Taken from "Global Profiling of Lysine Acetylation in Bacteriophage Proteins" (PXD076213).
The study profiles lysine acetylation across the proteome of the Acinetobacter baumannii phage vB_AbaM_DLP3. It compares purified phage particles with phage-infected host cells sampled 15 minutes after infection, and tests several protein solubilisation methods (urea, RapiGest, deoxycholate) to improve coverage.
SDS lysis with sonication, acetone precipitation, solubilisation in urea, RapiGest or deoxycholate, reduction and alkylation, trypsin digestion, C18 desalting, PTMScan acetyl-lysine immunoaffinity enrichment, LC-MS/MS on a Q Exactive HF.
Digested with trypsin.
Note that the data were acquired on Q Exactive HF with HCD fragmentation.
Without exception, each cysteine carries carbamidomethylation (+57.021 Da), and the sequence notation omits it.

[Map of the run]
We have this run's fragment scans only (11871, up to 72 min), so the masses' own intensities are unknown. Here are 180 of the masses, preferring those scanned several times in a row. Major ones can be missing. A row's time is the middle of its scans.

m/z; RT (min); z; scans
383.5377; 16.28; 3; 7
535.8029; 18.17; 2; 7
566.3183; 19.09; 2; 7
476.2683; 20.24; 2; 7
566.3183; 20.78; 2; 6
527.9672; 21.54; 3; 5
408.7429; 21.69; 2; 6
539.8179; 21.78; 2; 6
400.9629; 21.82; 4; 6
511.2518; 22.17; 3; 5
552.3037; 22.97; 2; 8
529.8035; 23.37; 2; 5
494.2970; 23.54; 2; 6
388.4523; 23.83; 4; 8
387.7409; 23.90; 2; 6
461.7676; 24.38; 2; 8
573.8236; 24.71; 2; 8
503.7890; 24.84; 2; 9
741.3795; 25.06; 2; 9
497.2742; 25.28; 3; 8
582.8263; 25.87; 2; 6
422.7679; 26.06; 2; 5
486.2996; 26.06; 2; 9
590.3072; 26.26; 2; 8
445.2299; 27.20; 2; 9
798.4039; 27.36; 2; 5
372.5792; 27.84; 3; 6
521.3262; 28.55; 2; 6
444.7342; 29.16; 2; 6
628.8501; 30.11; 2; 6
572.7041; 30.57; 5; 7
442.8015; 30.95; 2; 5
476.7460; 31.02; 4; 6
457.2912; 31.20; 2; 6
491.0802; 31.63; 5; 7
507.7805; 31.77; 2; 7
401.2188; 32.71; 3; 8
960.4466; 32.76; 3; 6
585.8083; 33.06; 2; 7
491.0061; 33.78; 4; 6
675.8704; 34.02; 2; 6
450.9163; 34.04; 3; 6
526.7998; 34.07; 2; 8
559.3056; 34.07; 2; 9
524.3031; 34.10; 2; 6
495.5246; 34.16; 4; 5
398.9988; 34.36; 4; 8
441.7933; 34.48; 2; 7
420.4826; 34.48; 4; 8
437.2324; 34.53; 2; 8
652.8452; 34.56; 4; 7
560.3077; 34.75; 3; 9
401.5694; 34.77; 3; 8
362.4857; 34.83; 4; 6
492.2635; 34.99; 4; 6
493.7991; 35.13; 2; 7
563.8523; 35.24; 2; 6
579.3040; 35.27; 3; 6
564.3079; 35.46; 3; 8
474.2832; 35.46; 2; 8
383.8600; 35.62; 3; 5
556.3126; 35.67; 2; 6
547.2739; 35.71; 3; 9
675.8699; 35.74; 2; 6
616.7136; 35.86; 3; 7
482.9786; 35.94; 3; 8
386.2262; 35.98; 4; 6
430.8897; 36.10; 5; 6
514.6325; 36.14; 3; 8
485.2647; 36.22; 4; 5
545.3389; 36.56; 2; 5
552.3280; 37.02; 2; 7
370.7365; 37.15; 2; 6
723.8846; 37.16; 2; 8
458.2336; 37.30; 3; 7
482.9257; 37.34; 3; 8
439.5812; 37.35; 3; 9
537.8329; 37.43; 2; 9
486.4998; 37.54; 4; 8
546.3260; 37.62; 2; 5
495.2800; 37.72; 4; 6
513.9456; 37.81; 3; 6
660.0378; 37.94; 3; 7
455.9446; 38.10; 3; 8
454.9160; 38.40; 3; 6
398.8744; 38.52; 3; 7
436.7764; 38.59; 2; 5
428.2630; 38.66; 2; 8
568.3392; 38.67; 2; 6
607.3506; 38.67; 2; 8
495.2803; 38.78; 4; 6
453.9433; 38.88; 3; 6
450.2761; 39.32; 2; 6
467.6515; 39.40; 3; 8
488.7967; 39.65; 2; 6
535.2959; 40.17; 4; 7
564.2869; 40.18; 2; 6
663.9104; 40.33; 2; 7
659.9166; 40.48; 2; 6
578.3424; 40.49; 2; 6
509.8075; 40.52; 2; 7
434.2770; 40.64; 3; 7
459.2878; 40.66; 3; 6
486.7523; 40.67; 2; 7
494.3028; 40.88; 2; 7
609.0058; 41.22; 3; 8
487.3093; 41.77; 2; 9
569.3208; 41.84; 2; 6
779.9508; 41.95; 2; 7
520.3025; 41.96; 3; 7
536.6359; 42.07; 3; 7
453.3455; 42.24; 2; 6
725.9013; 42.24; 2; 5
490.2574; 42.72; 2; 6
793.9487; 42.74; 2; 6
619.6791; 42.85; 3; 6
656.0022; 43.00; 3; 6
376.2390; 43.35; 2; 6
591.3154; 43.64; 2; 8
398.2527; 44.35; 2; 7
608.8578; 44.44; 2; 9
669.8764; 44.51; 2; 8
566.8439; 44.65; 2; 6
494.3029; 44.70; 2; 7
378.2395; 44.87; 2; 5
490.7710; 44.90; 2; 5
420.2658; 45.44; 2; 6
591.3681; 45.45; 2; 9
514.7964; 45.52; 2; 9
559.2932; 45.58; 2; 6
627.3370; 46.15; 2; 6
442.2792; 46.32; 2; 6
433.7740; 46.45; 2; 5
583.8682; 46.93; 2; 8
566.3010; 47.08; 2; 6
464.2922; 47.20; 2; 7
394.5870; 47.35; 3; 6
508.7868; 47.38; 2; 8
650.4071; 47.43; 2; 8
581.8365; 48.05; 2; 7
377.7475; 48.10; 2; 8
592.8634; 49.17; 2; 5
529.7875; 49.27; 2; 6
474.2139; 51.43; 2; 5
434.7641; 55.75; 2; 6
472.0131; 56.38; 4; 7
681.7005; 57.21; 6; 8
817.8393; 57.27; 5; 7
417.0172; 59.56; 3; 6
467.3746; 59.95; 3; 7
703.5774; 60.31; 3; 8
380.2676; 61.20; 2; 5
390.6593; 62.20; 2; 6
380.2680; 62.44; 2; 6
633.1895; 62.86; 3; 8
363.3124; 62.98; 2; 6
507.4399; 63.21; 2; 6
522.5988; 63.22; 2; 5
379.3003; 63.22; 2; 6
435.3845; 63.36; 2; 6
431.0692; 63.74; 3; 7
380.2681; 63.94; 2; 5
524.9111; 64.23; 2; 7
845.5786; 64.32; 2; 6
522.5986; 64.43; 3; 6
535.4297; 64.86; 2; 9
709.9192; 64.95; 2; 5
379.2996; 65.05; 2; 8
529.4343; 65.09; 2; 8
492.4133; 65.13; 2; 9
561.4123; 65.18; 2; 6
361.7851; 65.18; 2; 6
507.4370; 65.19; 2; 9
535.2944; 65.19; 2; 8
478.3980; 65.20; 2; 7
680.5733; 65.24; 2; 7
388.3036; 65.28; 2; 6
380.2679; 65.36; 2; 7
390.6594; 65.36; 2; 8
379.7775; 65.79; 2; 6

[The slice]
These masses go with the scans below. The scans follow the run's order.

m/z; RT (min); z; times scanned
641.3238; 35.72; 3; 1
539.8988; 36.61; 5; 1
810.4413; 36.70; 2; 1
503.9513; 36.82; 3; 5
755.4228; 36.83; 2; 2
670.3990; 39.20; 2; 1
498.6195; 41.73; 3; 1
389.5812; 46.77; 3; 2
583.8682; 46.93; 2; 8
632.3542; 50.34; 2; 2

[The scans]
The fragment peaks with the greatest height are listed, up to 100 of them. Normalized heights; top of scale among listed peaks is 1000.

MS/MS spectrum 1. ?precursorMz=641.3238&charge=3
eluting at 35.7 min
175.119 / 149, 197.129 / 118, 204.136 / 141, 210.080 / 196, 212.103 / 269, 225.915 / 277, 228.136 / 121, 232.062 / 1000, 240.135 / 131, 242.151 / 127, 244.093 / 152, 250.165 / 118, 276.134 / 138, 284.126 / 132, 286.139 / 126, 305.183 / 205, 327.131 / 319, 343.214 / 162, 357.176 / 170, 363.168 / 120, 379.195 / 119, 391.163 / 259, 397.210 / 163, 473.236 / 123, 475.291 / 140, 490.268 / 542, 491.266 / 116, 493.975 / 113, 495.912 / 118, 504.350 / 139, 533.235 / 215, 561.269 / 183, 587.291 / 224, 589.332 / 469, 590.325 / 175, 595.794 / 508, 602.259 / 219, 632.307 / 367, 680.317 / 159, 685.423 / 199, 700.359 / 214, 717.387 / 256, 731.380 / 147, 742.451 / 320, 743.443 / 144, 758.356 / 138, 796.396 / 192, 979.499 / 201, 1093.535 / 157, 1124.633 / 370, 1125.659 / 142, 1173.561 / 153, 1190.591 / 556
Top hit: AAVDAGFVPNDFQVGQTGK selected as M+1
P(correct): 0.99
Next best: n/a
Peaks accounted for: 204.14 (y2), 305.18 (y3), 490.27 (y5), 589.33 (y6), 717.39 (y7), 979.50 (y9), 1093.54 (y10), 1190.59 (y11), 595.79 (y11 2+), 242.15 (b3), 357.18 (b4), 632.31 (b7), 731.38 (b8), 473.24 (y5-NH3), 700.36 (y7-NH3), 1173.56 (y11-NH3), 587.29 (y11-NH3 2+), 244.09 (DAG internal), 276.13 (AGF internal), 286.14 (AVD internal), 327.13 (PND internal), 391.16 (DFQ internal), 602.26 (PNDFQ internal)

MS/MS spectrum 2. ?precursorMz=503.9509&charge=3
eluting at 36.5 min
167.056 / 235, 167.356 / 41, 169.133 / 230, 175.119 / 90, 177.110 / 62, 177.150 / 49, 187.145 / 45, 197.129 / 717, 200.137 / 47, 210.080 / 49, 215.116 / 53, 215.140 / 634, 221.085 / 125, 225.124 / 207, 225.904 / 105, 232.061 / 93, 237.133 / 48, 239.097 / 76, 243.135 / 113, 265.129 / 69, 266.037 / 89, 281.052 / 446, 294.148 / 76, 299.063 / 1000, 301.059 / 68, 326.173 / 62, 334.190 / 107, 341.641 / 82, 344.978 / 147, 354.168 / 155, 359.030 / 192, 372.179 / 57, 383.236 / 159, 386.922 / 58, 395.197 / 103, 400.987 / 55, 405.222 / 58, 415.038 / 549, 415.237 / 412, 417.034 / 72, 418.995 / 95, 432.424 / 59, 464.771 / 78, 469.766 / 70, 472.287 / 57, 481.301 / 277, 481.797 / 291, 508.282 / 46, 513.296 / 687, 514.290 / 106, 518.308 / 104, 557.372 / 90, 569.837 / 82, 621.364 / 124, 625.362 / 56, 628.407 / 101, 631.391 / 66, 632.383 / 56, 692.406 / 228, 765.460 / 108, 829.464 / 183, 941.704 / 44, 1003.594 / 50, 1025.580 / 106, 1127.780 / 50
Top hit: ELEIPVHALITM(+15.99)K
P(correct): 0.99
Next best: n/a
Peaks accounted for: 294.15 (y2), 395.20 (y3), 508.28 (y4), 621.36 (y5), 692.41 (y6), 829.46 (y7), 415.24 (y7 2+), 464.77 (y8 2+), 1025.58 (y9), 513.30 (y9 2+), 569.84 (y10 2+), 243.14 (b2), 372.18 (b3), 557.37 (y5-CH4SO), 628.41 (y6-CH4SO), 765.46 (y7-CH4SO), 383.24 (y7-CH4SO 2+), 625.36 (y11-H2O 2+), 225.12 (b2-H2O), 354.17 (b3-H2O), 215.14 (a2), 334.19 (PVH internal), 518.31 (PVHAL internal), 631.39 (PVHALI internal)

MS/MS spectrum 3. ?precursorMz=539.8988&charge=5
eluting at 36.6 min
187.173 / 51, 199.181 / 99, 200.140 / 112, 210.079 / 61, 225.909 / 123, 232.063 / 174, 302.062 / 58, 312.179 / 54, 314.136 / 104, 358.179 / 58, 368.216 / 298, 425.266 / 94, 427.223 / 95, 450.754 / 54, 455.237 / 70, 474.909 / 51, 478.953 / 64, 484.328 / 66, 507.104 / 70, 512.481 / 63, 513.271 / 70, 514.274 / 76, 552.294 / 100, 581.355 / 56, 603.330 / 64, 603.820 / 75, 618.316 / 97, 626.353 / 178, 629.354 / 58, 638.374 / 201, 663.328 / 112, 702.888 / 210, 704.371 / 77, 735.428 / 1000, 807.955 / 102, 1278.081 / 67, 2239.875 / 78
Top hit: AKPTDIVQPGHIFPLM(+15.99)AQPGGVLHR
P(correct): 0.90
Next best: n/a
Peaks accounted for: 312.18 (y2), 425.27 (y3), 581.36 (y5), 638.37 (y6), 735.43 (y7), 368.22 (y7 2+), 200.14 (b2), 513.27 (b5), 626.35 (b6), 629.35 (b12 2+), 702.89 (b13 2+), 807.96 (b15 2+), 314.14 (PTD internal), 358.18 (PLM(+15.99) internal), 427.22 (PTDI internal), 552.29 (PGHIF internal)

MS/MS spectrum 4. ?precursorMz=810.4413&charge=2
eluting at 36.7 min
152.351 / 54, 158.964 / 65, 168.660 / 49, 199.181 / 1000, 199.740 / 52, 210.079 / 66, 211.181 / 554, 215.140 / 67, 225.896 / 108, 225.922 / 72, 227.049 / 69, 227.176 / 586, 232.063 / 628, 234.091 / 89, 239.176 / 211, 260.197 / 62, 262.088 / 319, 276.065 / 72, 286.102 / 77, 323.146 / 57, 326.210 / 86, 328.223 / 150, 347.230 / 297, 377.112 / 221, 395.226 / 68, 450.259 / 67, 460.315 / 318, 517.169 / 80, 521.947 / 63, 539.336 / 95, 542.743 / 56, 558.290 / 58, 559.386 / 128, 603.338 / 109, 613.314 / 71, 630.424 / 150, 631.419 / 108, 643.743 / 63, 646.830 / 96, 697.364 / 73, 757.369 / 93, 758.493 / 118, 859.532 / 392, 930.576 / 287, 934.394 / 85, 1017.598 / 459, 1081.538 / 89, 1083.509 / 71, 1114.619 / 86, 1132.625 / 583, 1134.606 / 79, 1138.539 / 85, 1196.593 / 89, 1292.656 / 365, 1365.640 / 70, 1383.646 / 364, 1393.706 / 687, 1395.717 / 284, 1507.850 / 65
Top hit: IITCDSATQAVLSLK
P(correct): 0.99
Next best: n/a
Peaks accounted for: 260.20 (y2), 347.23 (y3), 460.32 (y4), 559.39 (y5), 630.42 (y6), 859.53 (y8), 930.58 (y9), 1017.60 (y10), 1132.63 (y11), 1292.66 (y12), 646.83 (y12 2+), 1393.71 (y13), 697.36 (y13 2+), 227.18 (b2), 328.22 (b3), 1114.62 (y11-H2O), 199.18 (a2), 215.14 (IT internal), 234.09 (TC-CO internal), 262.09 (TC internal), 276.07 (CD internal), 377.11 (TCD internal)

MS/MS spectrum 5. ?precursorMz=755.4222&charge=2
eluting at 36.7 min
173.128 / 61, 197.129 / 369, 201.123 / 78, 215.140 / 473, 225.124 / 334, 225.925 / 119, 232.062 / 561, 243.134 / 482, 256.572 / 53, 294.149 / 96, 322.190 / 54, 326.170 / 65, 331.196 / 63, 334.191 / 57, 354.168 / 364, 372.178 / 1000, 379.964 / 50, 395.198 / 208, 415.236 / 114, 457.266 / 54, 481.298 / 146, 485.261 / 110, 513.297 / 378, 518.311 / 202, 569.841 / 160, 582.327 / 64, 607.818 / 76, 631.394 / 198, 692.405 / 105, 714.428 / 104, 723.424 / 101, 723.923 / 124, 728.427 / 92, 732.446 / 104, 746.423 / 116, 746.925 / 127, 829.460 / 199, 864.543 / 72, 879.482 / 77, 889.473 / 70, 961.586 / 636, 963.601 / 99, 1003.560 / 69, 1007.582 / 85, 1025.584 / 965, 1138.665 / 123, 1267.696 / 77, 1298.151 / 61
Same neutral mass as scan 2, at another charge and at about the same time. The peaks in common include scan 2's y2, y3, y6, y7, y7 2+, y9, y9 2+ and y10 2+.
Top hit: ELEIPVHALITM(+15.99)K
P(correct): 0.99
Next best: n/a
Peaks accounted for: 294.15 (y2), 395.20 (y3), 692.41 (y6), 829.46 (y7), 415.24 (y7 2+), 1025.58 (y9), 513.30 (y9 2+), 1138.67 (y10), 569.84 (y10 2+), 1267.70 (y11), 243.13 (b2), 372.18 (b3), 485.26 (b4), 889.47 (b8), 331.20 (y3-CH4SO), 961.59 (y9-CH4SO), 1007.58 (y9-H2O), 481.30 (y9-CH4SO 2+), 225.12 (b2-H2O), 354.17 (b3-H2O), 215.14 (a2), 457.27 (a4), 723.42 (parent-CH4SO 2+), 746.42 (parent-H2O 2+), 197.13 (PV internal), 322.19 (HAL internal), 334.19 (PVH internal), 518.31 (PVHAL internal), 631.39 (PVHALI internal), 723.92 (parent-CH4SO 2+ iso1), 746.93 (parent-H2O 2+ iso1)

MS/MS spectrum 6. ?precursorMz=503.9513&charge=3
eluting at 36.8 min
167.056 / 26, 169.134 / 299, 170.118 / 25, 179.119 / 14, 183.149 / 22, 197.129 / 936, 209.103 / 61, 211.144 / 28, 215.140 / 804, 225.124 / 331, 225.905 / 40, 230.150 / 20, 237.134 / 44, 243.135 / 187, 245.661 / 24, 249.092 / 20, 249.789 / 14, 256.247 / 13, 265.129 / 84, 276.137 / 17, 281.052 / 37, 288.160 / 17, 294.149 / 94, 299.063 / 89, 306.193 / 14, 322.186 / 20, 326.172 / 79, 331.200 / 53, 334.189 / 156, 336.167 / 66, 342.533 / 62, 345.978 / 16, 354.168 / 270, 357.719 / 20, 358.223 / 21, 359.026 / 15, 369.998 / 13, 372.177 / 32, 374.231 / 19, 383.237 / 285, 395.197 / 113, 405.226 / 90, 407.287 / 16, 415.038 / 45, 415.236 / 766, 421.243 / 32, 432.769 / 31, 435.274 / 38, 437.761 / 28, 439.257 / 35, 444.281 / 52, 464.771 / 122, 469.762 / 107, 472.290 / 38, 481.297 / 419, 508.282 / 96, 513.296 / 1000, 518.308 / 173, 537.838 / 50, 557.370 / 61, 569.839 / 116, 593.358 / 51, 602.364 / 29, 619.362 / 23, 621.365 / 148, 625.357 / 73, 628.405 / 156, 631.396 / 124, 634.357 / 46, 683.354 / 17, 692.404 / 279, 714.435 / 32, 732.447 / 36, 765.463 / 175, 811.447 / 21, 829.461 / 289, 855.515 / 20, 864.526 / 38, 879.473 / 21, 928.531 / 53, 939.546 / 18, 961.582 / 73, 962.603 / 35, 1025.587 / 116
The same precursor as scan 2 and at about the same time. Shared peaks include that scan's y5, y6, y7, y7 2+, y8 2+, y9, y9 2+ and y10 2+.
Top hit: ELEIPVHALITM(+15.99)K
P(correct): 0.99
Next best: n/a
Peaks accounted for: 294.15 (y2), 395.20 (y3), 508.28 (y4), 621.37 (y5), 692.40 (y6), 829.46 (y7), 415.24 (y7 2+), 928.53 (y8), 464.77 (y8 2+), 1025.59 (y9), 513.30 (y9 2+), 569.84 (y10 2+), 634.36 (y11 2+), 243.14 (b2), 372.18 (b3), 230.15 (y2-CH4SO), 276.14 (y2-H2O), 331.20 (y3-CH4SO), 444.28 (y4-CH4SO), 557.37 (y5-CH4SO), 628.41 (y6-CH4SO), 765.46 (y7-CH4SO), 811.45 (y7-H2O), 383.24 (y7-CH4SO 2+), 432.77 (y8-CH4SO 2+), 961.58 (y9-CH4SO), 481.30 (y9-CH4SO 2+), 537.84 (y10-CH4SO 2+), 602.36 (y11-CH4SO 2+), 625.36 (y11-H2O 2+), 225.12 (b2-H2O), 354.17 (b3-H2O), 215.14 (a2), 169.13 (PV-CO internal), 183.15 (IP-CO internal), 197.13 (PV internal), 209.10 (HA internal), 211.14 (IP internal), 237.13 (VH internal), 249.09 (TM(+15.99) internal), 322.19 (HAL internal), 334.19 (PVH internal), 405.23 (PVHA internal), 435.27 (HALI internal), 439.26 (EIPV internal), 518.31 (PVHAL internal), 631.40 (PVHALI internal)

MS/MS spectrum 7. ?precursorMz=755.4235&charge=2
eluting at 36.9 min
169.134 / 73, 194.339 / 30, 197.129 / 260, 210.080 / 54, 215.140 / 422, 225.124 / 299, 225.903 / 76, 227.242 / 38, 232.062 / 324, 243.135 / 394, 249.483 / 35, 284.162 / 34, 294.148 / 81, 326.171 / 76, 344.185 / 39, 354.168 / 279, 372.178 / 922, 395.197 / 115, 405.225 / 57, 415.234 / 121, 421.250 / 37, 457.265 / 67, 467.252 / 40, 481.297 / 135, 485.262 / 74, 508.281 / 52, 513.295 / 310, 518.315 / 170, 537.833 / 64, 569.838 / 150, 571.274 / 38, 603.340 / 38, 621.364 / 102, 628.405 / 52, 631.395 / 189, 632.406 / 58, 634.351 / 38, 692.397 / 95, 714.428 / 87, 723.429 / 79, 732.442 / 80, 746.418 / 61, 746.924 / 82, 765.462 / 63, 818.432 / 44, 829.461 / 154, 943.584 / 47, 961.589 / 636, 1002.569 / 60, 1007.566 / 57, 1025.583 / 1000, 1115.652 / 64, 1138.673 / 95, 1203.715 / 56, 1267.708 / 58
The same neutral mass as scan 6, in a different charge state and at about the same time. Recurring here: that scan's y5, y6, y7, y7 2+, y9, y9 2+, y10 2+ and y11 2+.
Top hit: ELEIPVHALITM(+15.99)K
P(correct): 0.99
Next best: n/a
Peaks accounted for: 294.15 (y2), 395.20 (y3), 508.28 (y4), 621.36 (y5), 692.40 (y6), 829.46 (y7), 415.23 (y7 2+), 1025.58 (y9), 513.30 (y9 2+), 1138.67 (y10), 569.84 (y10 2+), 1267.71 (y11), 634.35 (y11 2+), 243.14 (b2), 372.18 (b3), 485.26 (b4), 1002.57 (b9), 1115.65 (b10), 628.41 (y6-CH4SO), 765.46 (y7-CH4SO), 961.59 (y9-CH4SO), 1007.57 (y9-H2O), 481.30 (y9-CH4SO 2+), 1203.72 (y11-CH4SO), 225.12 (b2-H2O), 354.17 (b3-H2O), 467.25 (b4-H2O), 215.14 (a2), 344.19 (a3), 457.27 (a4), 746.42 (parent-H2O 2+), 169.13 (PV-CO internal), 197.13 (PV internal), 405.23 (PVHA internal), 631.40 (PVHALI internal), 746.92 (parent-H2O 2+ iso1)

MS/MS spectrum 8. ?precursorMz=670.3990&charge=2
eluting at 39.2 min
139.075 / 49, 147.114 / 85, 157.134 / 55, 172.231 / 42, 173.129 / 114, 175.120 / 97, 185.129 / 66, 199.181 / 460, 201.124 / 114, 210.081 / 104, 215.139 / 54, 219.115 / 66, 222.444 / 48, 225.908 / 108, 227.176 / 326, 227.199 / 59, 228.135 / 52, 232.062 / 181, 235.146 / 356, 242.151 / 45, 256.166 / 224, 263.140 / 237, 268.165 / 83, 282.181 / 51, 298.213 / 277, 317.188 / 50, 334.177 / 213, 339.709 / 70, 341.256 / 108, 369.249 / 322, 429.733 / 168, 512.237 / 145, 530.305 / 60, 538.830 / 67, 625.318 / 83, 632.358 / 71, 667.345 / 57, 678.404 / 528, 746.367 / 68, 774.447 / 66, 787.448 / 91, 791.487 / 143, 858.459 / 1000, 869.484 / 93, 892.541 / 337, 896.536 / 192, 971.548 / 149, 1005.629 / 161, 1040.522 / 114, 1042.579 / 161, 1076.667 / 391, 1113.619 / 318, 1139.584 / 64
Top hit: ILAALPEVADISK
P(correct): 0.90
Next best: n/a
Peaks accounted for: 147.11 (y1), 632.36 (y6), 858.46 (y8), 429.73 (y8 2+), 971.55 (y9), 1042.58 (y10), 1113.62 (y11), 227.18 (b2), 298.21 (b3), 369.25 (b4), 199.18 (a2), 341.26 (a4), 256.17 (LAA internal), 282.18 (ALP internal), 512.24 (PEVAD internal), 625.32 (PEVADI internal)

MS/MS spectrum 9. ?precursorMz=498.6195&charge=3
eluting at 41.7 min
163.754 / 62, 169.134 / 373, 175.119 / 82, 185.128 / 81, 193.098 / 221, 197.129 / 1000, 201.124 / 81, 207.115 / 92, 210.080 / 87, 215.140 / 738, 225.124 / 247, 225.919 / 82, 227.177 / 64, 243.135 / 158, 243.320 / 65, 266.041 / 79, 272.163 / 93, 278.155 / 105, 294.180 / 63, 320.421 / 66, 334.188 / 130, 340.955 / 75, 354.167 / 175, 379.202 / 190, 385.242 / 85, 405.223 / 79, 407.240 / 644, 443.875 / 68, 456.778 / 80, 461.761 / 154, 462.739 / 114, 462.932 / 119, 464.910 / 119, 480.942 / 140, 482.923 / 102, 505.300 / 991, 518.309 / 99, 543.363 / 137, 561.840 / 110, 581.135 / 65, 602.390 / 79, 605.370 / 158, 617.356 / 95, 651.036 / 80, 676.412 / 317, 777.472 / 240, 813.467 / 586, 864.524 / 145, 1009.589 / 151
Against scan 5, this peptide measures about 15.99 Da lighter. Shared peaks include that scan's b2. Moved by the same mass, divided by the ion's charge: scan 5's y2 to 278.16, y3 to 379.20, y6 to 676.41, y7 to 813.47, y7 2+ to 407.24.
Top hit: ELEIPVHALITMK
P(correct): 0.99
Next best: n/a
Peaks accounted for: 278.16 (y2), 379.20 (y3), 605.37 (y5), 676.41 (y6), 813.47 (y7), 407.24 (y7 2+), 456.78 (y8 2+), 1009.59 (y9), 505.30 (y9 2+), 561.84 (y10 2+), 243.14 (b2), 294.18 (y5-H2O 2+), 617.36 (y11-H2O 2+), 225.12 (b2-H2O), 354.17 (b3-H2O), 215.14 (a2), 169.13 (PV-CO internal), 185.13 (AL internal), 197.13 (PV internal), 227.18 (LI internal), 334.19 (PVH internal), 518.31 (PVHAL internal)

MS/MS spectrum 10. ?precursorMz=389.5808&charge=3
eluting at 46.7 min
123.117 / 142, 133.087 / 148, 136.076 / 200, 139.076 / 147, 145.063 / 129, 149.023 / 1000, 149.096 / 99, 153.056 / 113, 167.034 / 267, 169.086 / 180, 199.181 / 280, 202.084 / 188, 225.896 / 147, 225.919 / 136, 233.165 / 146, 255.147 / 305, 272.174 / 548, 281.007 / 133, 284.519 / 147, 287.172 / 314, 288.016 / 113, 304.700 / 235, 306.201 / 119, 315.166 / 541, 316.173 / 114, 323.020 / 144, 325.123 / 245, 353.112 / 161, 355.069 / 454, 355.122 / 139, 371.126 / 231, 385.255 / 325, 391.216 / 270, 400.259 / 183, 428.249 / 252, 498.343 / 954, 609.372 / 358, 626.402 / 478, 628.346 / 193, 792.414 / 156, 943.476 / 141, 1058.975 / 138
Top hit: SGGLLIQLLPR
P(correct): 0.99
Next best: n/a
Peaks accounted for: 272.17 (y2), 385.26 (y3), 498.34 (y4), 626.40 (y5), 145.06 (b2), 202.08 (b3), 315.17 (b4), 428.25 (b5), 255.15 (y2-NH3), 609.37 (y5-NH3), 287.17 (a4), 400.26 (a5)

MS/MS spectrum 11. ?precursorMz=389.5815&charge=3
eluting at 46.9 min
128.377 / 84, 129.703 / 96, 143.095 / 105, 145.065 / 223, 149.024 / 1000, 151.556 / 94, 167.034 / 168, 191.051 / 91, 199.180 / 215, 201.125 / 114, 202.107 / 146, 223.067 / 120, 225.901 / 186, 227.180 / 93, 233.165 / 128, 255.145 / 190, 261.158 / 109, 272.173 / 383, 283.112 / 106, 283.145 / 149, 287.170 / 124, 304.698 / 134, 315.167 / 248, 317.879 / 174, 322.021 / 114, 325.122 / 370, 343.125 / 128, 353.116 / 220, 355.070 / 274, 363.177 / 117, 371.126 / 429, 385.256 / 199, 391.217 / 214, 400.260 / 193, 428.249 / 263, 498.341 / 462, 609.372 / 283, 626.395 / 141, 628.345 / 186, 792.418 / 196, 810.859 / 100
The same precursor as scan 10 and at about the same time. Shared peaks include that scan's b4, b5, y2, y3, y4 and y5.
Top hit: SGGLLIQLLPR
P(correct): 0.99
Next best: n/a
Peaks accounted for: 272.17 (y2), 385.26 (y3), 498.34 (y4), 626.40 (y5), 315.17 (b4), 428.25 (b5), 255.15 (y2-NH3), 609.37 (y5-NH3), 287.17 (a4)

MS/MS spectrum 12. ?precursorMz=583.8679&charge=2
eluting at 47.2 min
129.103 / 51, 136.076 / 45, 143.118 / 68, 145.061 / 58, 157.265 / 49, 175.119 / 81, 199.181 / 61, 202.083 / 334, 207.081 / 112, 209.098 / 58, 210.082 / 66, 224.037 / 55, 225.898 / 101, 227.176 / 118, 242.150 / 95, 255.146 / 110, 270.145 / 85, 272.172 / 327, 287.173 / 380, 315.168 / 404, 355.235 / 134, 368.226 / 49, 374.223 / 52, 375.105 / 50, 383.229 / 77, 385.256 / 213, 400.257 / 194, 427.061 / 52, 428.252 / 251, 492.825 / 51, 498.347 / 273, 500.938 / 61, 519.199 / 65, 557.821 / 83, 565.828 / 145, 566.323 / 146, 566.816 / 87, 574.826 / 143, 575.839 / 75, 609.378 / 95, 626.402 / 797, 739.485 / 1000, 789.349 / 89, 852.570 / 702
Same neutral mass as scan 10, at another charge. Recurring here: that scan's b2, b3, b4, b5, y2, y3 and y5.
Top hit: SGGLLIQLLPR
P(correct): 0.99
Next best: n/a
Peaks accounted for: 175.12 (y1), 272.17 (y2), 385.26 (y3), 626.40 (y5), 739.49 (y6), 852.57 (y7), 145.06 (b2), 202.08 (b3), 315.17 (b4), 428.25 (b5), 255.15 (y2-NH3), 368.23 (y3-NH3), 609.38 (y5-NH3), 287.17 (a4), 400.26 (a5), 199.18 (LL-CO internal), 227.18 (LL internal), 242.15 (IQ internal), 355.24 (LIQ internal)

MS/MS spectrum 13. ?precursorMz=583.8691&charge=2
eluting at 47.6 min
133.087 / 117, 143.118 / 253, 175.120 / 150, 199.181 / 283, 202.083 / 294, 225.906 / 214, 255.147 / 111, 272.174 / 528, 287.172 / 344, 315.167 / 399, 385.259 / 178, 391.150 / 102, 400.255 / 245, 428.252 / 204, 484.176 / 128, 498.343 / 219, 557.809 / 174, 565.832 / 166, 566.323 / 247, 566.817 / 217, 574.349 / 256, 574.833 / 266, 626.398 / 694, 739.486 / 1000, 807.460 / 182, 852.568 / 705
The same neutral mass as scan 11, in a different charge state. Shared peaks include scan 11's b4, b5, y2, y3, y4 and y5.
Top hit: SGGLLIQLLPR
P(correct): 0.99
Next best: n/a
Peaks accounted for: 175.12 (y1), 272.17 (y2), 385.26 (y3), 498.34 (y4), 626.40 (y5), 739.49 (y6), 852.57 (y7), 202.08 (b3), 315.17 (b4), 428.25 (b5), 255.15 (y2-NH3), 287.17 (a4), 400.26 (a5)

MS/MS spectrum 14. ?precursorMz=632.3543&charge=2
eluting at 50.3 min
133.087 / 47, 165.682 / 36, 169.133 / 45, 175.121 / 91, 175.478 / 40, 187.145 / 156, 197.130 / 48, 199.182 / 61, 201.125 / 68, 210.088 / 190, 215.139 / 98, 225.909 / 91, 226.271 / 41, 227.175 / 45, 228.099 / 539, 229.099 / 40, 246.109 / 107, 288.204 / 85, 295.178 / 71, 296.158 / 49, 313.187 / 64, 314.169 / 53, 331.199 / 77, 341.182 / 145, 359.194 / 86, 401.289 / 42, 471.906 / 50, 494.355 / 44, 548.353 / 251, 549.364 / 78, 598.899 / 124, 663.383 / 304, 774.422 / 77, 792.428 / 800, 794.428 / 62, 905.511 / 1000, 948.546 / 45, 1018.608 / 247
Top hit: GSTLLEDFILR
P(correct): 0.99
Next best: n/a
Peaks accounted for: 175.12 (y1), 288.20 (y2), 401.29 (y3), 548.35 (y4), 663.38 (y5), 792.43 (y6), 905.51 (y7), 246.11 (b3), 359.19 (b4), 774.42 (y6-H2O), 228.10 (b3-H2O), 341.18 (b4-H2O), 331.20 (a4), 187.15 (TL-CO internal), 197.13 (TL-H2O internal), 199.18 (LL-CO internal), 215.14 (TL internal), 227.18 (LL internal)

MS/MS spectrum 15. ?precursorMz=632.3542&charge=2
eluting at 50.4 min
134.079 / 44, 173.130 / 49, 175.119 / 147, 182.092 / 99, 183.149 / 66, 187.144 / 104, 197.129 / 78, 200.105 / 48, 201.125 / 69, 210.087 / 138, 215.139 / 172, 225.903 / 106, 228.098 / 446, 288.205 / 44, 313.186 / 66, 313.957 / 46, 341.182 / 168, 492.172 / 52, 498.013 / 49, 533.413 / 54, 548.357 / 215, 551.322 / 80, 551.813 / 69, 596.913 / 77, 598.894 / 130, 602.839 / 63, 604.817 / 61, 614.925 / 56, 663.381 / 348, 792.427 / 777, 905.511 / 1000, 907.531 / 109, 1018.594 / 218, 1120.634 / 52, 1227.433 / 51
The same precursor as scan 14 and at about the same time. The peaks in common include scan 14's y1, y2, y4, y5, y6 and y7.
Top hit: GSTLLEDFILR
P(correct): 0.99
Next best: n/a
Peaks accounted for: 175.12 (y1), 288.21 (y2), 548.36 (y4), 663.38 (y5), 792.43 (y6), 905.51 (y7), 1018.59 (y8), 551.32 (y9-H2O 2+), 551.81 (y9-NH3 2+), 228.10 (b3-H2O), 341.18 (b4-H2O), 187.14 (TL-CO internal), 197.13 (TL-H2O internal), 215.14 (TL internal)

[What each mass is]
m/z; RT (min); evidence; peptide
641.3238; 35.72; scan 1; AAVDAGFVPNDFQVGQTGK selected as M+1
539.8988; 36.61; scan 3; AKPTDIVQPGHIFPLM(+15.99)AQPGGVLHR
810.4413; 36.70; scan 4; IITCDSATQAVLSLK
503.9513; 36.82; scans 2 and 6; ELEIPVHALITM(+15.99)K
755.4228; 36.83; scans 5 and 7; ELEIPVHALITM(+15.99)K
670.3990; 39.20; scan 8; ILAALPEVADISK
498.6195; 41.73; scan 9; ELEIPVHALITMK
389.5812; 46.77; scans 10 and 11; SGGLLIQLLPR
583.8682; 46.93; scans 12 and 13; SGGLLIQLLPR
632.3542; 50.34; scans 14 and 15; GSTLLEDFILR